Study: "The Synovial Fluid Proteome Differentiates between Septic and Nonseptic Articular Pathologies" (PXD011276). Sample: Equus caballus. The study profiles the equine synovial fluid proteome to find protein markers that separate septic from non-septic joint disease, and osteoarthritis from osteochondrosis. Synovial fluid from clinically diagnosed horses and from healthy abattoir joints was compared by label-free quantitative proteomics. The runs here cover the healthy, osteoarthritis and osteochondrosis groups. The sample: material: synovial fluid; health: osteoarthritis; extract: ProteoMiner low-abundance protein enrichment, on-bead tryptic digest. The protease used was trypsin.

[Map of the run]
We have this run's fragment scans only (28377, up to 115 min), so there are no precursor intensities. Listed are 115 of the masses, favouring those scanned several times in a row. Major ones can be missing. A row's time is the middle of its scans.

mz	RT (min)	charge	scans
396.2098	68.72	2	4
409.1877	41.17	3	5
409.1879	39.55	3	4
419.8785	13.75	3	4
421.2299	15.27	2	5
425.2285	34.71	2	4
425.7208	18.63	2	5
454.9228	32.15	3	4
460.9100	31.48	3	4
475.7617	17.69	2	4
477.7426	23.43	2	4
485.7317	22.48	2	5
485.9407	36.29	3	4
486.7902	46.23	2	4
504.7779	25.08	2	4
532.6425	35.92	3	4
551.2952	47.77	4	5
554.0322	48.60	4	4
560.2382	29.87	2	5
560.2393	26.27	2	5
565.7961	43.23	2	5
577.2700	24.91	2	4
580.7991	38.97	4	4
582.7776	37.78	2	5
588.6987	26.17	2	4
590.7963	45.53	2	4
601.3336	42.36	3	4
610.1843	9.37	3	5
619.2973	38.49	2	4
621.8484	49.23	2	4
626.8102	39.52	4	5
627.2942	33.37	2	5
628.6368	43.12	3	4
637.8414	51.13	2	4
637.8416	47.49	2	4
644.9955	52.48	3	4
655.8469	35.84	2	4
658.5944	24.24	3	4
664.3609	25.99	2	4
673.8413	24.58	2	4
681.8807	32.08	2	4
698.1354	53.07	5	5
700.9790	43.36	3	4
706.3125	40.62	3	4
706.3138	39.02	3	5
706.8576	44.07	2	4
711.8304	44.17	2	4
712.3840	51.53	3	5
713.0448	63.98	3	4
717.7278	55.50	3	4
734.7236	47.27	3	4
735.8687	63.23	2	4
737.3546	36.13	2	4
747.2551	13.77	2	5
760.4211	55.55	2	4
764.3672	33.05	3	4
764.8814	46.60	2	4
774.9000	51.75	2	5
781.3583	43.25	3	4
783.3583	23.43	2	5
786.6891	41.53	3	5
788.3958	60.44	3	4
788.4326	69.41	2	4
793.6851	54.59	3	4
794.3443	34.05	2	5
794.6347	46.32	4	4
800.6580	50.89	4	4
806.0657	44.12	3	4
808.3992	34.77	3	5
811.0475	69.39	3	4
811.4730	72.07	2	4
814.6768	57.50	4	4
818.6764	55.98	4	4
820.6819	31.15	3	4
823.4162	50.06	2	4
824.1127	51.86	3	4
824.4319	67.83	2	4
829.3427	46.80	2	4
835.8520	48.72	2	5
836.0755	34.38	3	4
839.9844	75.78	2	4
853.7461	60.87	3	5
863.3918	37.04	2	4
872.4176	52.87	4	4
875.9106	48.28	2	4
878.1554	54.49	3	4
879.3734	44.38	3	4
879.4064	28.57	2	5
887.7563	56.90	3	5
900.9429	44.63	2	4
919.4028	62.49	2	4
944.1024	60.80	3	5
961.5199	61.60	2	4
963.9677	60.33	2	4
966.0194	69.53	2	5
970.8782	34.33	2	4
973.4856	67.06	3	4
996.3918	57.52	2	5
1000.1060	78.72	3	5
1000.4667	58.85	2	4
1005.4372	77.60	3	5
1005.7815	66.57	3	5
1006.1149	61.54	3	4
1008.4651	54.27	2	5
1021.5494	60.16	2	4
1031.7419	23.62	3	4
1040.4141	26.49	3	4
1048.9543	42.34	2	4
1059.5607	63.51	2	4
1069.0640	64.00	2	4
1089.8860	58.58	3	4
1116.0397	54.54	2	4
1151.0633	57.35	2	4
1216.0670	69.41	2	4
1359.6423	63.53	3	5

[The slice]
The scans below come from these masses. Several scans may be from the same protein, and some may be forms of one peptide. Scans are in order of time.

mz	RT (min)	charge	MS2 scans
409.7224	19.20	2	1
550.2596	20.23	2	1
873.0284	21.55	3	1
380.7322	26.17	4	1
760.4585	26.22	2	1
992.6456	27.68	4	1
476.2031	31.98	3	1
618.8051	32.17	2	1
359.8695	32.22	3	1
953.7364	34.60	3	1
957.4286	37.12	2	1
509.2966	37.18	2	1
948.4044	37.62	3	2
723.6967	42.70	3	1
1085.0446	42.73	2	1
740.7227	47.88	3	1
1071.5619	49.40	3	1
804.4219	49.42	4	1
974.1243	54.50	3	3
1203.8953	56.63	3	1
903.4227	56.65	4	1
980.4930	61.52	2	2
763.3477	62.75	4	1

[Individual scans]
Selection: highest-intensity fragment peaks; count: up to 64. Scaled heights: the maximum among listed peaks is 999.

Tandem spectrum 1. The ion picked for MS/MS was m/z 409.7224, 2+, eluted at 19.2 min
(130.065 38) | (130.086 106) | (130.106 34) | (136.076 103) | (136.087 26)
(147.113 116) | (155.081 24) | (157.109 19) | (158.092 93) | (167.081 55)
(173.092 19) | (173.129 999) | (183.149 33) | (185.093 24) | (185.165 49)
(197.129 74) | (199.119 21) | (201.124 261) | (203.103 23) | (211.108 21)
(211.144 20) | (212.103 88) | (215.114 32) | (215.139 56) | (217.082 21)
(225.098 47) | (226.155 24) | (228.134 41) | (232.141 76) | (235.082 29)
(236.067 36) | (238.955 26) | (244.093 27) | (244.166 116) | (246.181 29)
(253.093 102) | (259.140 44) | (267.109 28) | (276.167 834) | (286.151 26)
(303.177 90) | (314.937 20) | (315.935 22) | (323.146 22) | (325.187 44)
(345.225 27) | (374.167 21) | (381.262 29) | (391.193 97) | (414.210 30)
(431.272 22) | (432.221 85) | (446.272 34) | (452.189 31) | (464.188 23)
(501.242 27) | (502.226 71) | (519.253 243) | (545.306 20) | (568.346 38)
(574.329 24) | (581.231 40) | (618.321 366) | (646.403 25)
Peak annotations: y2 (276.167), y3 (391.193), y4 (519.253), y5 (618.321), b2 (201.124), y1-H2O (157.109), y1-NH3 (158.092), y2-NH3 (259.140), y3-NH3 (374.167), y4-H2O (501.242), y4-NH3 (502.226), a2 (173.129), internal DT (217.082), internal VQ (228.134), internal QD (244.093)
Leading candidate: SLVQDTR (0.65); alternatively another sequence or form (0.35)
Source protein: Adipocyte enhancer-binding protein 1 (AEBP1, F7C2Y5), if the peptide is right

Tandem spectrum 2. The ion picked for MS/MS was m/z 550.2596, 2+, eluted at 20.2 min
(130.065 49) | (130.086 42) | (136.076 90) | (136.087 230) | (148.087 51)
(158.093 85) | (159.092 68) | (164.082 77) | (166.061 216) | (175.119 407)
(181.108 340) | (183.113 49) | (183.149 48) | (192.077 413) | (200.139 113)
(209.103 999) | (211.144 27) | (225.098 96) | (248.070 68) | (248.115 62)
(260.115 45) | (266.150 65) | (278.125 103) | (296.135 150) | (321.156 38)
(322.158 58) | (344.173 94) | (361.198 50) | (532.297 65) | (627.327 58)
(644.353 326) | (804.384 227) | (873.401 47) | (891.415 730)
Peak annotations: y1 (175.119), y2 (361.198), y5 (644.353), y6 (804.384), y7 (891.415), b2 (209.103), b3 (296.135), y1-NH3 (158.093), y2-NH3 (344.173), y5-NH3 (627.327), y7-H2O (873.401), b3-H2O (278.125), a2 (181.108), internal HS (225.098), internal SC[+57.0215] (248.070), imm W (159.092)
Leading candidate: AHSC[+57.0215]PSVWR (0.99)
Source protein: Vitamin K-dependent protein S (PROS1, A0A3Q2HAN3)

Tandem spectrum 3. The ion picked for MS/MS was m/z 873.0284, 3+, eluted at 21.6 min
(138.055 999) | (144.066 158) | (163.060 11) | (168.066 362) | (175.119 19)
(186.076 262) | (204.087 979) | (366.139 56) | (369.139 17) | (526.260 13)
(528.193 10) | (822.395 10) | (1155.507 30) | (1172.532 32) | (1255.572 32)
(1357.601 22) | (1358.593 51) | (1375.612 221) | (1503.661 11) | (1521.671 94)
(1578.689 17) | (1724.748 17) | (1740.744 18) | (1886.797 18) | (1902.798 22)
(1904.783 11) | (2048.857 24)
Peak annotations: y1 (175.119), y4 (526.260), b3-NH3 (369.139), oxonium HexNAc fragment (138.055), oxonium HexNAc fragment (144.066), oxonium HexNAc-2H2O (168.066), oxonium HexNAc-H2O (186.076), oxonium HexNAc (204.087), oxonium HexHexNAc (366.139), oxonium Hex2HexNAc (528.193), Y0 (1172.532), Y1 (1375.612), Y1+Fuc (1521.671), Y2 (1578.689), Y2+Fuc (1724.748), Y3 (1740.744), Y4 (1902.798)
Leading candidate: QEQFN[+1444.5339]STYR (0.90)
Source protein: Immunoglobulin heavy constant mu (IGHM, A0A5F5PLA4)

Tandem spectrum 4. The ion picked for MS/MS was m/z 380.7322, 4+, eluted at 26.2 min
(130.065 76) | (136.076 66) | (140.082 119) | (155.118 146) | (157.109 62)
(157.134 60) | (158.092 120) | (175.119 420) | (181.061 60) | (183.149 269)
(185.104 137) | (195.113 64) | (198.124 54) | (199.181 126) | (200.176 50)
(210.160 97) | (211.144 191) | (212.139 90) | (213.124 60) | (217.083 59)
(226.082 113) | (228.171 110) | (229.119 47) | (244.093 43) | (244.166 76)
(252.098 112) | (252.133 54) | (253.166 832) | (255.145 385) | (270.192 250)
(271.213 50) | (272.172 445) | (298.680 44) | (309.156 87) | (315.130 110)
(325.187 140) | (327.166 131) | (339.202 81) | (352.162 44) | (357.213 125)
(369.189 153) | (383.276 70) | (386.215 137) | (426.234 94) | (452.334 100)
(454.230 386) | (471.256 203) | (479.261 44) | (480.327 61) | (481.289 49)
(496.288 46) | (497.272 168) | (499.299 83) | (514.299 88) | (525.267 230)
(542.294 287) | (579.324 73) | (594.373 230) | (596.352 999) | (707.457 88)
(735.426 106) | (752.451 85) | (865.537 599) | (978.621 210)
Peak annotations: y1 (175.119), y2 (272.172), y3 (386.215), y4 (499.299), y5 (596.352), y5²⁺ (298.680), y6 (752.451), y7 (865.537), y8 (978.621), b2 (228.171), b3 (357.213), b4 (471.256), b5 (542.294), y1-H2O (157.109), y1-NH3 (158.092), y2-NH3 (255.145), y3-NH3 (369.189), y4-H2O (481.289), y5-NH3 (579.324), y6-NH3 (735.426), b2-H2O (210.160), b2-NH3 (211.144), b3-H2O (339.202), b4-NH3 (454.230), b5-NH3 (525.267), a2 (200.176), a5 (514.299), internal EN-H2O (226.082), internal VE (229.119), internal EN (244.093), internal IR (270.192), internal ENA (315.130), internal PIN (325.187), internal LIR (383.276), internal LIRP (480.327)
Leading candidate: KVENALIRPINPR (0.99)
Source protein: Vitamin K-dependent protein S (PROS1, A0A3Q2HAN3)

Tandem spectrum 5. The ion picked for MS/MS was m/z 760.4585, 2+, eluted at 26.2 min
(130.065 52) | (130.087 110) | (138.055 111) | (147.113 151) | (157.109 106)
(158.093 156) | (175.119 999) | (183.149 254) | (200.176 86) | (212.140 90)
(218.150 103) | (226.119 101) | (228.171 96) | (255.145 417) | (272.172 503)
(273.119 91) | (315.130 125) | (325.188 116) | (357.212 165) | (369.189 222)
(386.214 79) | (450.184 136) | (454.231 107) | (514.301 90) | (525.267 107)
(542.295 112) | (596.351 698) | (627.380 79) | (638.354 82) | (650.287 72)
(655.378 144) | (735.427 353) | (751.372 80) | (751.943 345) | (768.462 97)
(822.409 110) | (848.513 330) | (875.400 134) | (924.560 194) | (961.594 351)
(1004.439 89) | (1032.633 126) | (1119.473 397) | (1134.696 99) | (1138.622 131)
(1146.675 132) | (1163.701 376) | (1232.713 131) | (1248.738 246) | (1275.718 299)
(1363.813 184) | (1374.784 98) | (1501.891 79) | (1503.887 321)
Same neutral mass as scan 4, at another charge and at about the same time. Shared peaks include scan 4's b2, b3, b5, y1, y2, y3 and y5.
Peak annotations: y1 (175.119), y2 (272.172), y3 (386.214), y5 (596.351), y10 (1163.701), b2 (228.171), b3 (357.212), b5 (542.295), b6 (655.378), b7 (768.462), b8 (924.560), b10 (1134.696), b11 (1248.738), y1-H2O (157.109), y1-NH3 (158.093), y2-NH3 (255.145), y3-NH3 (369.189), y6-NH3 (735.427), y7-NH3 (848.513), y8-NH3 (961.594), y9-NH3 (1032.633), y10-NH3 (1146.675), y11-NH3 (1275.718), y12-NH3 (1374.784), b4-NH3 (454.231), b5-NH3 (525.267), b6-NH3 (638.354), a2 (200.176), a5 (514.301), a6 (627.380), precursor-NH3²⁺ (751.943), internal ENA (315.130), internal PIN (325.188)
Leading candidate: KVENALIRPINPR (0.99)
Source protein: Vitamin K-dependent protein S (PROS1, A0A3Q2HAN3)

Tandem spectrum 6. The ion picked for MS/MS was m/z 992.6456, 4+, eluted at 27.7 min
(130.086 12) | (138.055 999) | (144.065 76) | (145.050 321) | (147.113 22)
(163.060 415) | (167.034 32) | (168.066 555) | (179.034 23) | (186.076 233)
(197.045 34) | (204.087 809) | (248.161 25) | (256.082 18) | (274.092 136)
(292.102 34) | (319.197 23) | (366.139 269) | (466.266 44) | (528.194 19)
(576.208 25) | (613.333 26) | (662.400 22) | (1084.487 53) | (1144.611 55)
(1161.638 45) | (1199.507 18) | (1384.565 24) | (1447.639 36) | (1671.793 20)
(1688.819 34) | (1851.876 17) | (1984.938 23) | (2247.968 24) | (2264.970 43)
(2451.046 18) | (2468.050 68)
Peak annotations: y1 (147.113), y2 (248.161), y3 (319.197), y4 (466.266), y5 (613.333), y9 (1084.487), y10 (1199.507), y12 (1447.639), b5 (576.208), y1-NH3 (130.086), oxonium HexNAc fragment (138.055), oxonium HexNAc fragment (144.065), oxonium HexNAc-2H2O (168.066), oxonium HexNAc-H2O (186.076), oxonium HexNAc (204.087), oxonium HexHexNAc (366.139), oxonium Hex2HexNAc (528.194), Y0 (2264.970), Y1 (2468.050)
Leading candidate: VC[+57.0215]SNDNKTFDSSC[+57.0215]HFFATK plus an N-glycan near 1703 Da; its composition is open (0.90)
Source protein: SPARC (SPARC, F7APH4)

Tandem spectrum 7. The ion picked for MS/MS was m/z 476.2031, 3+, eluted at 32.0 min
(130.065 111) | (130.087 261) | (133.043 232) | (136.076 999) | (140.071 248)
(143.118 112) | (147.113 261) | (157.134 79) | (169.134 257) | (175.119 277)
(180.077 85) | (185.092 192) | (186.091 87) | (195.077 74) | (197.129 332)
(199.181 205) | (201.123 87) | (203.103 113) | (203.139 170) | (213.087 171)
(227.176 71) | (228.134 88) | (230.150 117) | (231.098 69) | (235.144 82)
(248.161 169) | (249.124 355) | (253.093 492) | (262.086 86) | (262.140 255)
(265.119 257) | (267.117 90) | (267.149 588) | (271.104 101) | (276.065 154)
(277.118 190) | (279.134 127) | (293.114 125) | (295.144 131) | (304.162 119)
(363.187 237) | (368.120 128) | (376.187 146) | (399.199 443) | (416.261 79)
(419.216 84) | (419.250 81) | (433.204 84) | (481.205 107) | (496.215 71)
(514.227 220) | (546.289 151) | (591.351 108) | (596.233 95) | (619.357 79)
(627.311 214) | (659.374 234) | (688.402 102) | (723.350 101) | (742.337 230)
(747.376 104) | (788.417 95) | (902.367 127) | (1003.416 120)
Peak annotations: y1 (147.113), y2 (262.140), y3 (399.199), y4 (514.227), y5 (627.311), y6 (742.337), y7 (902.367), y8 (1003.416), b2 (295.144), y1-NH3 (130.087), y4-H2O (496.215), a2 (267.149), internal DHD (368.120), internal DLDH (481.205), imm C(cam) (133.043)
Leading candidate: FFETC[+57.0215]DLDHDK (0.99)
Source protein: SPARC (SPARC, F7APH4)

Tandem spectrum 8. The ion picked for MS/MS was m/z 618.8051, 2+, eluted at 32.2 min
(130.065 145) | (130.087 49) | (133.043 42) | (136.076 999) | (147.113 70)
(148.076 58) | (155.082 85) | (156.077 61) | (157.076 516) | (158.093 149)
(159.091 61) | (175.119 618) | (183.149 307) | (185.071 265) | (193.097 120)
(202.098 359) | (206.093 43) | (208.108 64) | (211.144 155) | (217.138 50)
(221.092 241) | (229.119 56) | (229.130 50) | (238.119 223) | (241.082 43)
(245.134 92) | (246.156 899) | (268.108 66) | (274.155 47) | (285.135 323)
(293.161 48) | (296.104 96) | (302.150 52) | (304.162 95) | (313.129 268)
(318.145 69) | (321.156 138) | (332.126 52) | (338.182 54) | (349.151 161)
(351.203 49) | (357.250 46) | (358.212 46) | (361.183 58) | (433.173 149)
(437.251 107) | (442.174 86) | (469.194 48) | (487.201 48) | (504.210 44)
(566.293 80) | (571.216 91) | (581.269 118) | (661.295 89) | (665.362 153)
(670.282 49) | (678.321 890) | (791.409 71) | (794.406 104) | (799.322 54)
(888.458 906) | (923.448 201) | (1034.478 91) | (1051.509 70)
Peak annotations: y1 (175.119), y2 (246.156), y3 (361.183), y5 (581.269), y6 (678.321), y7 (791.409), y8 (888.458), b2 (221.092), b3 (349.151), y1-NH3 (158.093), y2-NH3 (229.130), y6-NH3 (661.295), b3-NH3 (332.126), a2 (193.097), a3 (321.156), internal PG (155.082), internal PL-CO (183.149), internal PL (211.144), internal PGY (318.145), internal PGYD (433.173), internal PGYDA (504.210), imm Y (136.076)
Leading candidate: YGQPLPGYDAR (0.99)
Source protein: Insulin-like growth factor-binding protein 3 (IGFBP3, A0A9L0RH73)

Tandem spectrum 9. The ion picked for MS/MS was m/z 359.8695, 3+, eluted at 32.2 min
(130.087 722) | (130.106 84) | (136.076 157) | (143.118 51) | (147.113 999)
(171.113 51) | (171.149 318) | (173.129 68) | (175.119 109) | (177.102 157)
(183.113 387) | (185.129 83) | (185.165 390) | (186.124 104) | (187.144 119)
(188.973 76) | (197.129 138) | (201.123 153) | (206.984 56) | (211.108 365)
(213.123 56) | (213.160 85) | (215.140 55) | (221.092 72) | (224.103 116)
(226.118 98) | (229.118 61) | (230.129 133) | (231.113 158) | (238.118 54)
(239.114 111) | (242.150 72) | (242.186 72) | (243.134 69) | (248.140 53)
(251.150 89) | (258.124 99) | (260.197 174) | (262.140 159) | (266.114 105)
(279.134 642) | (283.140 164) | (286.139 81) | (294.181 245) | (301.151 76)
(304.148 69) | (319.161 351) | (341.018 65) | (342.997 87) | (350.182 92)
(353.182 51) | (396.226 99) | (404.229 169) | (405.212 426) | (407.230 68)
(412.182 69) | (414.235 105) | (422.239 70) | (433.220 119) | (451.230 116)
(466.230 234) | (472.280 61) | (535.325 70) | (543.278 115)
Peak annotations: y1 (147.113), y2 (294.181), y3 (422.239), y4 (535.325), b3 (301.151), b4 (414.235), b5 (543.278), y1-NH3 (130.087), y3-H2O (404.229), y3-NH3 (405.212), b3-H2O (283.140), b4-H2O (396.226)
Leading candidate: DGKIEIQFK (0.99)
Source protein: Vitamin K-dependent protein S (PROS1, A0A3Q2HAN3)

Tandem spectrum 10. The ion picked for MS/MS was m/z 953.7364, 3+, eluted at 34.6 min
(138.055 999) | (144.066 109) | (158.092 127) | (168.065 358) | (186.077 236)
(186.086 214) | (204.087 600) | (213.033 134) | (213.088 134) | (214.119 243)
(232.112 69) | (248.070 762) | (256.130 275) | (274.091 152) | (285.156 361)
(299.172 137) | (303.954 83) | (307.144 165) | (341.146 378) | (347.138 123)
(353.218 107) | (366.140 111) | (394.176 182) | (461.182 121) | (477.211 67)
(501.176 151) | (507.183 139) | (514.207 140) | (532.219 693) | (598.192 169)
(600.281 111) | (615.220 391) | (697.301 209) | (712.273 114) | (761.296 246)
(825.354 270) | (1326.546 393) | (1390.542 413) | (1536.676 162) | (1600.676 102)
Peak annotations: y2 (307.144), y3 (394.176), y6 (761.296), y11 (1390.542), y13 (1600.676), b2 (248.070), b3 (347.138), b4 (461.182), b5 (532.219), y4-CH4SO (477.211), y6-CH4SO (697.301), y11-CH4SO (1326.546), y13-CH4SO (1536.676), b5-H2O (514.207), internal VNA (285.156), internal NAI (299.172), internal PDQ (341.146), internal PDQC[+57.0215] (501.176), internal PDQC[+57.0215]N (615.220), internal PDQC[+57.0215]NP (712.273)
Leading candidate: SC[+57.0215]VNAIPDQC[+57.0215]NPLPC[+57.0215]KEDGYM[+15.9949]SC[+57.0215]K (0.90)
Source protein: Vitamin K-dependent protein S (PROS1, A0A3Q2HAN3)

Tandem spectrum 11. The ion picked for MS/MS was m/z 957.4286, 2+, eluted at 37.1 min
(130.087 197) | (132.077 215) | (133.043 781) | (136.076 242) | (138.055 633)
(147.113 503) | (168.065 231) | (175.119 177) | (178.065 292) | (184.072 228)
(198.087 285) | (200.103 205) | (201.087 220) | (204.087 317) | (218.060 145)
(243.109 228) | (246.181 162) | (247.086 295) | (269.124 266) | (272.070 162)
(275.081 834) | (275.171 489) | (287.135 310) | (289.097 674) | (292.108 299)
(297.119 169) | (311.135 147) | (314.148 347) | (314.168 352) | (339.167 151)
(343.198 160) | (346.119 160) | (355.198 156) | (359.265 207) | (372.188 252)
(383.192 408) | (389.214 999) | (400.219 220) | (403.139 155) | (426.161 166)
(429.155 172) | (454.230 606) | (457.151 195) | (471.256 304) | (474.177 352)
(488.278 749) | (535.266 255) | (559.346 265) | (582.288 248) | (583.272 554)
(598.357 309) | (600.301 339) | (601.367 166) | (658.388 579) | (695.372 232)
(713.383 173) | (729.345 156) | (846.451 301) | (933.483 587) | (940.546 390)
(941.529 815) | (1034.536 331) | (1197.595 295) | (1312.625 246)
Peak annotations: y1 (147.113), y3 (275.171), y4 (389.214), y5 (488.278), y6 (601.367), y7 (658.388), y9 (846.451), y10 (933.483), y11 (1034.536), y12 (1197.595), y13 (1312.625), b3 (275.081), b4 (403.139), b5 (474.177), y1-NH3 (130.087), y4-NH3 (372.188), y5-NH3 (471.256), b5-NH3 (457.151), a3 (247.086), internal NGA (243.109), internal GC[+57.0215]Q (346.119), imm C(cam) (133.043), imm Y (136.076)
Leading candidate: GGC[+57.0215]QAQDYTSGMGIVNGAK (0.99)
Source protein: Adipocyte enhancer-binding protein 1 (AEBP1, F7C2Y5)

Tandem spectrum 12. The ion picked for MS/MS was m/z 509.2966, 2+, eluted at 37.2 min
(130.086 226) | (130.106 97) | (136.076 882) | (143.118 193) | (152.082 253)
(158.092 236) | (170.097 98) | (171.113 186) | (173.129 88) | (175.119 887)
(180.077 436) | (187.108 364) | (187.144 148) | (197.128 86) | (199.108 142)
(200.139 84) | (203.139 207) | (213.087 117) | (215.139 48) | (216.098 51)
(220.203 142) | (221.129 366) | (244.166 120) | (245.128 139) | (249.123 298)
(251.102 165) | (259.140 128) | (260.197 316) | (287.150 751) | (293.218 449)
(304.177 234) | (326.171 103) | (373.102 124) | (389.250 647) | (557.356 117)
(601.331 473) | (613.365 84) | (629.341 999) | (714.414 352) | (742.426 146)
Peak annotations: y1 (175.119), y3 (389.250), y5 (601.331), y6 (714.414), b2 (304.177), b5 (629.341), b6 (742.426), y1-NH3 (158.092), y2-NH3 (259.140), b2-NH3 (287.150), internal IT-CO (187.144), internal IT-H2O (197.128), internal PD (213.087), internal IT (215.139), internal LPD (326.171)
Leading candidate: FRLPDITR (0.99)
Source protein: Vitamin K-dependent protein S (PROS1, A0A3Q2HAN3)

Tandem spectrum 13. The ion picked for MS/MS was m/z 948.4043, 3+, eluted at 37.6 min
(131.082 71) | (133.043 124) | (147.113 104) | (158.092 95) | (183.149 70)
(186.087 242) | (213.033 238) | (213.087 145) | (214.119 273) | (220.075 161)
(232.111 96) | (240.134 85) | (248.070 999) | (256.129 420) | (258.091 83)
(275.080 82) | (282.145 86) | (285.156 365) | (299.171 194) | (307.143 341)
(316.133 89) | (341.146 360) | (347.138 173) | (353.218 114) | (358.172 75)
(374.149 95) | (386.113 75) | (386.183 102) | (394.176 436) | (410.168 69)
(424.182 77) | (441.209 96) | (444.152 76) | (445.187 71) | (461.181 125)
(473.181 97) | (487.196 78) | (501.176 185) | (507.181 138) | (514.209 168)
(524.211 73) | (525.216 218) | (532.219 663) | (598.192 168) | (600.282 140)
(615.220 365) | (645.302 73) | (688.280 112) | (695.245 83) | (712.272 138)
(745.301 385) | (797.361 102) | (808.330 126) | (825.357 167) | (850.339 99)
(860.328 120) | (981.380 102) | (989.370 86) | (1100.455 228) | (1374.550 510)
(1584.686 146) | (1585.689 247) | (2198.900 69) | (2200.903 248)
Relative to scan 10, this peptide measures about 16.00 Da lighter. Recurring here: scan 10's b2, b3, b4, b5, y2 and y3. Moved by the same mass: scan 10's y6 to 745.301, y11 to 1374.550, y13 to 1584.686.
Peak annotations: y1 (147.113), y2 (307.143), y3 (394.176), y4 (525.216), y5 (688.280), y6 (745.301), y7 (860.328), y8 (989.370), y11 (1374.550), y13 (1584.686), y18 (2198.900), b2 (248.070), b3 (347.138), b4 (461.181), b5 (532.219), b6 (645.302), b4-NH3 (444.152), b5-H2O (514.209), a2 (220.075), internal NA-CO (158.092), internal NA (186.087), internal PD (213.087), internal VN (214.119), internal PC[+57.0215] (258.091), internal C[+57.0215]N (275.080), internal VNA (285.156), internal NAI (299.171), internal PDQ (341.146), internal C[+57.0215]VN (374.149), internal PC[+57.0215]K (386.183), internal C[+57.0215]VNA (445.187), internal PDQC[+57.0215] (501.176), internal PDQC[+57.0215]N (615.220), internal PDQC[+57.0215]NP (712.272), imm C(cam) (133.043), y13 13C (1585.689)
Leading candidate: SC[+57.0215]VNAIPDQC[+57.0215]NPLPC[+57.0215]KEDGYMSC[+57.0215]K (0.99)
Source protein: Vitamin K-dependent protein S (PROS1, A0A3Q2HAN3)

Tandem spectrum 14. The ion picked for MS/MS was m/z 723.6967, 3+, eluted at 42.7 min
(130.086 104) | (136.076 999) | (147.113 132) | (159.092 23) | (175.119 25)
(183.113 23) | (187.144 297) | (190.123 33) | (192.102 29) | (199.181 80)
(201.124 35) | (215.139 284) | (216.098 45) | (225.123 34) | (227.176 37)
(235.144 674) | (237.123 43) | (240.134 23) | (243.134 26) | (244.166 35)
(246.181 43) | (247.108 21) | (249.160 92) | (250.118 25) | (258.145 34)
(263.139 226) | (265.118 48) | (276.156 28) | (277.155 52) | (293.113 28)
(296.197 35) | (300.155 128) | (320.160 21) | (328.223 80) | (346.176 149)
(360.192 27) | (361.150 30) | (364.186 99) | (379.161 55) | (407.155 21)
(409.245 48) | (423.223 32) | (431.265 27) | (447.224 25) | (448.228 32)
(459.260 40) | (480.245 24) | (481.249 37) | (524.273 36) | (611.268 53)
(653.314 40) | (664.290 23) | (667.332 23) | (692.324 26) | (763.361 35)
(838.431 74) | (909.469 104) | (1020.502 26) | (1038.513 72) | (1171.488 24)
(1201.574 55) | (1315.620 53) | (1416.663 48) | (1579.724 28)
Peak annotations: y1 (147.113), y2 (246.181), y3 (409.245), y4 (524.273), y5 (653.314), y7 (838.431), y8 (909.469), y9 (1038.513), y10 (1201.574), y11 (1315.620), y12 (1416.663), y13 (1579.724), b2 (263.139), b3 (364.186), y1-NH3 (130.086), y9-H2O (1020.502), b3-H2O (346.176), b4-H2O (459.260), a2 (235.144), internal VT-H2O (183.113), internal TL-CO (187.144), internal LI-CO (199.181), internal VT (201.124), internal TL (215.139), internal TN (216.098), internal LI (227.176), internal YT-CO (237.123), internal KE-H2O (240.134), internal YT-H2O (247.108), internal IY-CO (249.160), internal KE (258.145), internal YT (265.118), internal IY (277.155), internal YE (293.113), internal TLI (328.223), internal YTN-H2O (361.150), internal YTN (379.161), internal NYE (407.155), imm Y (136.076)
Leading candidate: YVTLIYTNYEAGKEDYVK (0.99)
Source protein: Glutathione S-transferase (LOC100053249, F6VSN2)

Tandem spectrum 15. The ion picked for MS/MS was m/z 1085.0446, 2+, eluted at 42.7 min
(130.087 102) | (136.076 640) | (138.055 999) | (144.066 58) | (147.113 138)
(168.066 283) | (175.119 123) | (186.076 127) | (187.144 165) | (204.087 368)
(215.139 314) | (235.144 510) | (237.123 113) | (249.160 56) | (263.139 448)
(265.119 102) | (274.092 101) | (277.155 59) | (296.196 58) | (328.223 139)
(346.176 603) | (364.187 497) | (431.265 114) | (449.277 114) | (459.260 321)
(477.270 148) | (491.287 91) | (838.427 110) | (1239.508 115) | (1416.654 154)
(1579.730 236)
The same neutral mass as scan 14, in a different charge state and at about the same time. Recurring here: scan 14's b2, b3, y1, y7, y12 and y13.
Peak annotations: y1 (147.113), y7 (838.427), y12 (1416.654), y13 (1579.730), b2 (263.139), b3 (364.187), b4 (477.270), y1-NH3 (130.087), b3-H2O (346.176), b4-H2O (459.260), a2 (235.144), a4 (449.277), internal TL-CO (187.144), internal TL (215.139), internal YT-CO (237.123), internal IY-CO (249.160), internal YT (265.119), internal IY (277.155), internal TLI (328.223), internal TLIY (491.287), imm Y (136.076)
Leading candidate: YVTLIYTNYEAGKEDYVK (0.90)
Source protein: Glutathione S-transferase (LOC100053249, F6VSN2)

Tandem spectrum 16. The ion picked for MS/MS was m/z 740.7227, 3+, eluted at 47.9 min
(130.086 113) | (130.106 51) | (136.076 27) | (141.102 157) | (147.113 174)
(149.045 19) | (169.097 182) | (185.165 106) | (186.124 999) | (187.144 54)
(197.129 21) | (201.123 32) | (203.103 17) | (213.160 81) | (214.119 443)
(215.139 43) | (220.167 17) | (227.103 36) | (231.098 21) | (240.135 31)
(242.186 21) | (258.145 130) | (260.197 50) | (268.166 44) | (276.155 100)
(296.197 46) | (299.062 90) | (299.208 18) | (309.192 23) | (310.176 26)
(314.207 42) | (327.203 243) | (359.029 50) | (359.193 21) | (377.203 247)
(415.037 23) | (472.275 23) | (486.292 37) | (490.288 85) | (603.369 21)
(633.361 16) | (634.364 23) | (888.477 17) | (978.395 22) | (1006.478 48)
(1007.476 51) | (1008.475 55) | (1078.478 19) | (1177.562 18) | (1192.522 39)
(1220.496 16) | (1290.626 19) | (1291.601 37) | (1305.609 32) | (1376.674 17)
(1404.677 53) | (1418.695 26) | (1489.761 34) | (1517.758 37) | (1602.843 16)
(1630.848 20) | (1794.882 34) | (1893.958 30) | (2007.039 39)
Peak annotations: y1 (147.113), y2 (276.155), y3 (377.203), y4 (490.288), y5 (603.369), y8 (888.477), y15 (1794.882), y16 (1893.958), y17 (2007.039), b2 (214.119), b3 (327.203), y1-NH3 (130.086), y2-H2O (258.145), y3-H2O (359.193), y4-H2O (472.275), b3-H2O (309.192), b3-NH3 (310.176), a2 (186.124), a3 (299.208), internal VL-CO (185.165), internal TL-CO (187.144), internal TL-H2O (197.129), internal VT (201.123), internal TE-CO (203.103), internal VL (213.160), internal TL (215.139), internal TE (231.098), internal LVT-H2O (296.197), internal LVT (314.207), imm Y (136.076)
Leading candidate: NVLVTLYERDEGNNLLTEK (0.99)
Source protein: SPARC (SPARC, F7APH4)

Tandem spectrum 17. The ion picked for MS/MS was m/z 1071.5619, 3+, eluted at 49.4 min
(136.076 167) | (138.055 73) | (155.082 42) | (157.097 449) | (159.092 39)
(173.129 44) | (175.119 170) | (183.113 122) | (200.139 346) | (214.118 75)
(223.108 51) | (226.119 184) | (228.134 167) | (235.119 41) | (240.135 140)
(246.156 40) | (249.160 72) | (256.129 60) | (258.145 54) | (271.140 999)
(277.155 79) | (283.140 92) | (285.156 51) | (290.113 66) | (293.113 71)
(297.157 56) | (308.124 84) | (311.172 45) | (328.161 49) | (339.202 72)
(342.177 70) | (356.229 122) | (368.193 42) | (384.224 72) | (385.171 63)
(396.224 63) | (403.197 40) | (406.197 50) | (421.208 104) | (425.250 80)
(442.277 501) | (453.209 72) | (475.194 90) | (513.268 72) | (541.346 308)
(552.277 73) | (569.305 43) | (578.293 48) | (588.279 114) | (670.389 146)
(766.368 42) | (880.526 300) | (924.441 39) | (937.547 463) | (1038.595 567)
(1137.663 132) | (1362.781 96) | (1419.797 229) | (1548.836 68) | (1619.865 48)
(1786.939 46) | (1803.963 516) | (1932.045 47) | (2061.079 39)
Peak annotations: y1 (175.119), y2 (246.156), y4 (442.277), y5 (541.346), y6 (670.389), y8 (880.526), y9 (937.547), y10 (1038.595), y11 (1137.663), y13 (1362.781), y14 (1419.797), y15 (1548.836), y16 (1619.865), y18 (1803.963), y19 (1932.045), b2 (157.097), b3 (271.140), b4 (384.224), b7 (569.305), y4-NH3 (425.250), y18-NH3 (1786.939), b7-NH3 (552.277), a4 (356.229), internal GP (155.082), internal NI-CO (200.139), internal VN (214.118), internal PQ (226.119), internal NI (228.134), internal EK-H2O (240.135), internal YI-CO (249.160), internal PSA (256.129), internal EK (258.145), internal YI (277.155), internal GPQ (283.140), internal NIG (285.156), internal GSY-H2O (290.113), internal YE (293.113), internal GSY (308.124), internal NIGG (342.177), internal PSAE (385.171), internal YEK-H2O (403.197), internal IYE (406.197), internal YEK (421.208), imm Y (136.076)
Leading candidate: GVNIGGAGSYIYEKPSAEGPQVTGPIEVPVAR (0.99)
Source protein: Cysteine-rich protein 2 (CRIP2, A0A9L0SV04)

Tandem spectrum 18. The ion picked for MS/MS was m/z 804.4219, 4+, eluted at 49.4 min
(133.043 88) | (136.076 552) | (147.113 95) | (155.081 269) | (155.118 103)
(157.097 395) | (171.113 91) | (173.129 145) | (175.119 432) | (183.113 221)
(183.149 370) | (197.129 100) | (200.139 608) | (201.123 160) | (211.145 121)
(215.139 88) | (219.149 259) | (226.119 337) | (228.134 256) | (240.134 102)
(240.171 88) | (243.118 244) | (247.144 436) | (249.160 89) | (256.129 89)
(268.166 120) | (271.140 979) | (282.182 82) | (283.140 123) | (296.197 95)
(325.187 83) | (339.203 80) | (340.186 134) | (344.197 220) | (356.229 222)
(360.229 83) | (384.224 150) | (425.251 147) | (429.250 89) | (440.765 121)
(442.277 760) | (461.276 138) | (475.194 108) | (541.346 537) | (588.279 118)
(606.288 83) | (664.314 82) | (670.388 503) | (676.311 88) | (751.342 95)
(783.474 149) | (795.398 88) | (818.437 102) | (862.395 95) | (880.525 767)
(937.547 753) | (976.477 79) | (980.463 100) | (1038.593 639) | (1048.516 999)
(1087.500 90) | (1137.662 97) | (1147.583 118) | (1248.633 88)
Peak annotations: y1 (175.119), y4 (442.277), y5 (541.346), y6 (670.388), y7 (783.474), y8 (880.525), y8²⁺ (440.765), y9 (937.547), y10 (1038.593), y11 (1137.662), b2 (157.097), b3 (271.140), b4 (384.224), y4-NH3 (425.251), a4 (356.229), internal GP (155.081), internal IG (171.113), internal VT-CO (173.129), internal VT-H2O (183.113), internal PI-CO (183.149), internal VP (197.129), internal NI-CO (200.139), internal VT (201.123), internal PI (211.145), internal PQ (226.119), internal NI (228.134), internal PSA (256.129), internal GPI (268.166), internal GPQ (283.140), internal VPV (296.197), internal PQV (325.187), internal PIE (340.186), imm Y (136.076)
Leading candidate: GVNIGGAGSYIYEKPSAEGPQVTGPIEVPVAR picked at isotope +2 (0.90)
Source protein: Cysteine-rich protein 2 (CRIP2, A0A9L0SV04)

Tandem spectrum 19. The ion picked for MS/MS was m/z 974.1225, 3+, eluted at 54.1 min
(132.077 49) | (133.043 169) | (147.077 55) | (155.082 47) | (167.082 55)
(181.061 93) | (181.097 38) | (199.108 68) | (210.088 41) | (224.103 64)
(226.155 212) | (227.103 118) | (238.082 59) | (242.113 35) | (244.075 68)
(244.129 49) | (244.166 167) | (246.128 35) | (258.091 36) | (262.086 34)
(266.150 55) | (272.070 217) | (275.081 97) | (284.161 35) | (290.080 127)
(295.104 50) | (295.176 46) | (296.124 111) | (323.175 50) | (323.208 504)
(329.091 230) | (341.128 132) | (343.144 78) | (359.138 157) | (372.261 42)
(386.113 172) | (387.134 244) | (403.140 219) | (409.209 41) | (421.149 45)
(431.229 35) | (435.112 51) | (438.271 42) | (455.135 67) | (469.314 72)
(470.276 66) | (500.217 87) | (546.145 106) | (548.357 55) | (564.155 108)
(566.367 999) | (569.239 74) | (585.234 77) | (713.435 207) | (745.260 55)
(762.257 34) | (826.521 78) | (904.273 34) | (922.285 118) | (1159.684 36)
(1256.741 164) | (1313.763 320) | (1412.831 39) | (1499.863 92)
Peak annotations: y2 (244.166), y3 (372.261), y4 (469.314), y5 (566.367), y6 (713.435), y7 (826.521), y10 (1159.684), y11 (1256.741), y12 (1313.763), y13 (1412.831), y14 (1499.863), b2 (290.080), b5 (564.155), b7 (762.257), b8 (922.285), y2-H2O (226.155), b2-H2O (272.070), b3-H2O (329.091), b4-H2O (386.113), b5-H2O (546.145), b8-H2O (904.273), a2 (262.086), internal GP (155.082), internal PT-H2O (181.097), internal PT (199.108), internal GPS-H2O (224.103), internal PE (227.103), internal GPS (242.113), internal SVG (244.129), internal C[+57.0215]P (258.091), internal PSV-H2O (266.150), internal C[+57.0215]GG (275.081), internal PSV (284.161), internal PPK (323.208), internal C[+57.0215]PT-H2O (341.128), internal C[+57.0215]PT (359.138), internal C[+57.0215]PE (387.134), internal PSVF (431.229), internal C[+57.0215]GGC[+57.0215] (435.112), internal FPPK (470.276), internal PEC[+57.0215]L (500.217), internal PTC[+57.0215]PE (585.234), internal PTC[+57.0215]PEC[+57.0215] (745.260), imm C(cam) (133.043)
Leading candidate: EC[+57.0215]GGC[+57.0215]PTC[+57.0215]PEC[+57.0215]LSVGPSVFIFPPKPK (0.99)
Source protein: a variant or close relative of Immunoglobulin heavy constant mu (IGHM, A0A5F5PLA4)

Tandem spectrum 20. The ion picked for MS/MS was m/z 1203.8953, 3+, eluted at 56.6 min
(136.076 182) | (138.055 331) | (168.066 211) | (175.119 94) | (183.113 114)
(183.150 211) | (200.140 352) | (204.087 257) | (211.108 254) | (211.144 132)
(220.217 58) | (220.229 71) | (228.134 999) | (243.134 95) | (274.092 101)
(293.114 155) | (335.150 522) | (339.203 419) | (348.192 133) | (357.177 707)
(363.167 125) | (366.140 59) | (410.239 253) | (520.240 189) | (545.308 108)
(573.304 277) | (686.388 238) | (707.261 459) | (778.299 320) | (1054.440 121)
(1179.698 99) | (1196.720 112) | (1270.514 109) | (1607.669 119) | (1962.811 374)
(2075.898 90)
Peak annotations: y1 (175.119), y2 (335.150), y5 (707.261), y6 (778.299), y8 (1054.440), y10 (1270.514), y17 (1962.811), y18 (2075.898), b2 (228.134), b3 (357.177), b4 (520.240), b2-NH3 (211.108), a2 (200.140), internal PI-CO (183.150), internal PI (211.144), internal LE (243.134), internal EY (293.114), internal PIQ (339.203), internal AYI (348.192), internal QAY (363.167), internal PIQA (410.239), internal PIQAY (573.304), internal PIQAYI (686.388), imm Y (136.076)
Leading candidate: NLEYVTEPIQAYIIPSGDAHQSEYIAPC[+57.0215]DC[+57.0215]R (0.90)
Source protein: Xaa-Pro aminopeptidase 1 (XPNPEP1, F6VSD4)

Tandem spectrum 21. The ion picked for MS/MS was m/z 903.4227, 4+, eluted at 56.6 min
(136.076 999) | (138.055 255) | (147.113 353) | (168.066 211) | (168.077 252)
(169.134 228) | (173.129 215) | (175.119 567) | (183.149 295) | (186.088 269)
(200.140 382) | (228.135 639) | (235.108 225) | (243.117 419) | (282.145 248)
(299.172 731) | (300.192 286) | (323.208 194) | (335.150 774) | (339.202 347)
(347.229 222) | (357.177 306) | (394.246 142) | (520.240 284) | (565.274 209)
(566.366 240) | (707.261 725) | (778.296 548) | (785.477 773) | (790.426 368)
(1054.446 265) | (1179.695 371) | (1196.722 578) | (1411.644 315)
Peak annotations: y1 (175.119), y2 (335.150), y2²⁺ (168.077), y5 (707.261), y6 (778.296), y8 (1054.446), b2 (228.135), b3 (357.177), b4 (520.240), a2 (200.140), internal AY (235.108), internal PIQ (339.202), imm Y (136.076)
Leading candidate: NLEYVTEPIQAYIIPSGDAHQSEYIAPC[+57.0215]DC[+57.0215]R picked at isotope +1 (0.90)
Source protein: Xaa-Pro aminopeptidase 1 (XPNPEP1, F6VSD4)

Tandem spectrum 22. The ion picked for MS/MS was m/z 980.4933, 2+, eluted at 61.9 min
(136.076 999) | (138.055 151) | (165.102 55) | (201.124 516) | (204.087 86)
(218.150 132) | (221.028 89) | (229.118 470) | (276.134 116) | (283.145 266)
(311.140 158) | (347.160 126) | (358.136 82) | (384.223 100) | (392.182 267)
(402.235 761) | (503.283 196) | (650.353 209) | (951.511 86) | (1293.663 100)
Peak annotations: y2 (218.150), y4 (402.235), y5 (503.283), y6 (650.353), y9 (951.511), y13 (1293.663), b2 (229.118), b3 (392.182), y4-H2O (384.223), a2 (201.124), internal FQ (276.134), internal YF-CO (283.145), internal YF (311.140), internal QGGD (358.136), imm Y (136.076)
Leading candidate: DIYFQGGDITTVFTPSAK (0.90)
Source protein: Coagulation factor XI (F11, F6T3E4)

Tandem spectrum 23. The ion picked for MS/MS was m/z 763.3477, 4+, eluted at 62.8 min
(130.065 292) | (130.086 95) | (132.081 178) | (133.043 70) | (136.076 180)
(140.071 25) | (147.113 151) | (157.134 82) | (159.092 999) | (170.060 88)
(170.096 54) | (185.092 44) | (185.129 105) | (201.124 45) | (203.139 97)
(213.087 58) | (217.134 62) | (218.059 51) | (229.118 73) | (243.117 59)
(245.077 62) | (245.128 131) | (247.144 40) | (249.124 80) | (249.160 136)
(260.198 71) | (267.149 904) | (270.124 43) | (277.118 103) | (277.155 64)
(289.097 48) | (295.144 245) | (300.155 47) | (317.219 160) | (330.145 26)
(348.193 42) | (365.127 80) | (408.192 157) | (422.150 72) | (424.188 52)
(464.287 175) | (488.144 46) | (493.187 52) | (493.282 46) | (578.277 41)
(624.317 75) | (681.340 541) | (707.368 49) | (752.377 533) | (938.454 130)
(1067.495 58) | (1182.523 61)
Peak annotations: y1 (147.113), y2 (260.198), y3 (317.219), y4 (464.287), y5 (624.317), y6 (681.340), y7 (752.377), y8 (938.454), y9 (1067.495), y10 (1182.523), b2 (295.144), b3 (424.188), y1-NH3 (130.086), a2 (267.149), internal IA-CO (157.134), internal IA (185.129), internal DL-CO (201.124), internal GC[+57.0215] (218.059), internal DL (229.118), internal DE (245.077), internal FE-CO (249.124), internal YI-CO (249.160), internal FE (277.118), internal YI (277.155), internal AGC[+57.0215] (289.097), internal ALD (300.155), internal YIA (348.193), internal GC[+57.0215]F (365.127), internal GC[+57.0215]FG (422.150), imm C(cam) (133.043), imm Y (136.076), imm W (159.092)
Leading candidate: FFETC[+57.0215]DLDHDKYIALDEWAGC[+57.0215]FGIK (0.99)
Source protein: SPARC (SPARC, F7APH4)

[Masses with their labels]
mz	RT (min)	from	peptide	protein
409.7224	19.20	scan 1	SLVQDTR (uncertain)	AEBP1, if the peptide is right
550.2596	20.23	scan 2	AHSC[+57.0215]PSVWR	PROS1
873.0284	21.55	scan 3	QEQFN[+1444.5339]STYR	IGHM
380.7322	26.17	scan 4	KVENALIRPINPR	PROS1
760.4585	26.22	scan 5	KVENALIRPINPR	PROS1
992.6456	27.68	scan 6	VC[+57.0215]SNDNKTFDSSC[+57.0215]HFFATK carrying about 1703 Da of N-glycan of unsettled composition	SPARC
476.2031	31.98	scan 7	FFETC[+57.0215]DLDHDK	SPARC
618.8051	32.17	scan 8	YGQPLPGYDAR	IGFBP3
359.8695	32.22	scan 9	DGKIEIQFK	PROS1
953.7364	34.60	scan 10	SC[+57.0215]VNAIPDQC[+57.0215]NPLPC[+57.0215]KEDGYM[+15.9949]SC[+57.0215]K	PROS1
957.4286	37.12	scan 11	GGC[+57.0215]QAQDYTSGMGIVNGAK	AEBP1
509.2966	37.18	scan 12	FRLPDITR	PROS1
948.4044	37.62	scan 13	SC[+57.0215]VNAIPDQC[+57.0215]NPLPC[+57.0215]KEDGYMSC[+57.0215]K	PROS1
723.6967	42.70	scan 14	YVTLIYTNYEAGKEDYVK	Glutathione S-transferase (F6VSN2)
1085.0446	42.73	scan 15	YVTLIYTNYEAGKEDYVK	Glutathione S-transferase (F6VSN2)
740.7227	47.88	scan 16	NVLVTLYERDEGNNLLTEK	SPARC
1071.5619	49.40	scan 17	GVNIGGAGSYIYEKPSAEGPQVTGPIEVPVAR	CRIP2
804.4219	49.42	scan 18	GVNIGGAGSYIYEKPSAEGPQVTGPIEVPVAR picked at isotope +2	CRIP2
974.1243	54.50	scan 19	EC[+57.0215]GGC[+57.0215]PTC[+57.0215]PEC[+57.0215]LSVGPSVFIFPPKPK	a variant or close relative of IGHM
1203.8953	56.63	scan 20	NLEYVTEPIQAYIIPSGDAHQSEYIAPC[+57.0215]DC[+57.0215]R	XPNPEP1
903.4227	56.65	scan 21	NLEYVTEPIQAYIIPSGDAHQSEYIAPC[+57.0215]DC[+57.0215]R picked at isotope +1	XPNPEP1
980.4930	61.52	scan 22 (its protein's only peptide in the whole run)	DIYFQGGDITTVFTPSAK	F11 (rests on one peptide)
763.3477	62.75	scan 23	FFETC[+57.0215]DLDHDKYIALDEWAGC[+57.0215]FGIK	SPARC

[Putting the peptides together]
- Scans 2, 4, 5, 9, 10, 12 and 13: 5 peptides of Vitamin K-dependent protein S (PROS1, A0A3Q2HAN3). These scans cover residues 349-372, 552-559, 593-601, 670-682 and 899-907 of its 912 residues.
- Scans 3 and 19: 2 peptides of Immunoglobulin heavy constant mu (IGHM, A0A5F5PLA4) or of its close relatives.
- Scans 6, 7, 16 and 23: 4 peptides of SPARC (SPARC, F7APH4). These scans cover residues 194-212, 256-274 and 352-376 of its 386 residues.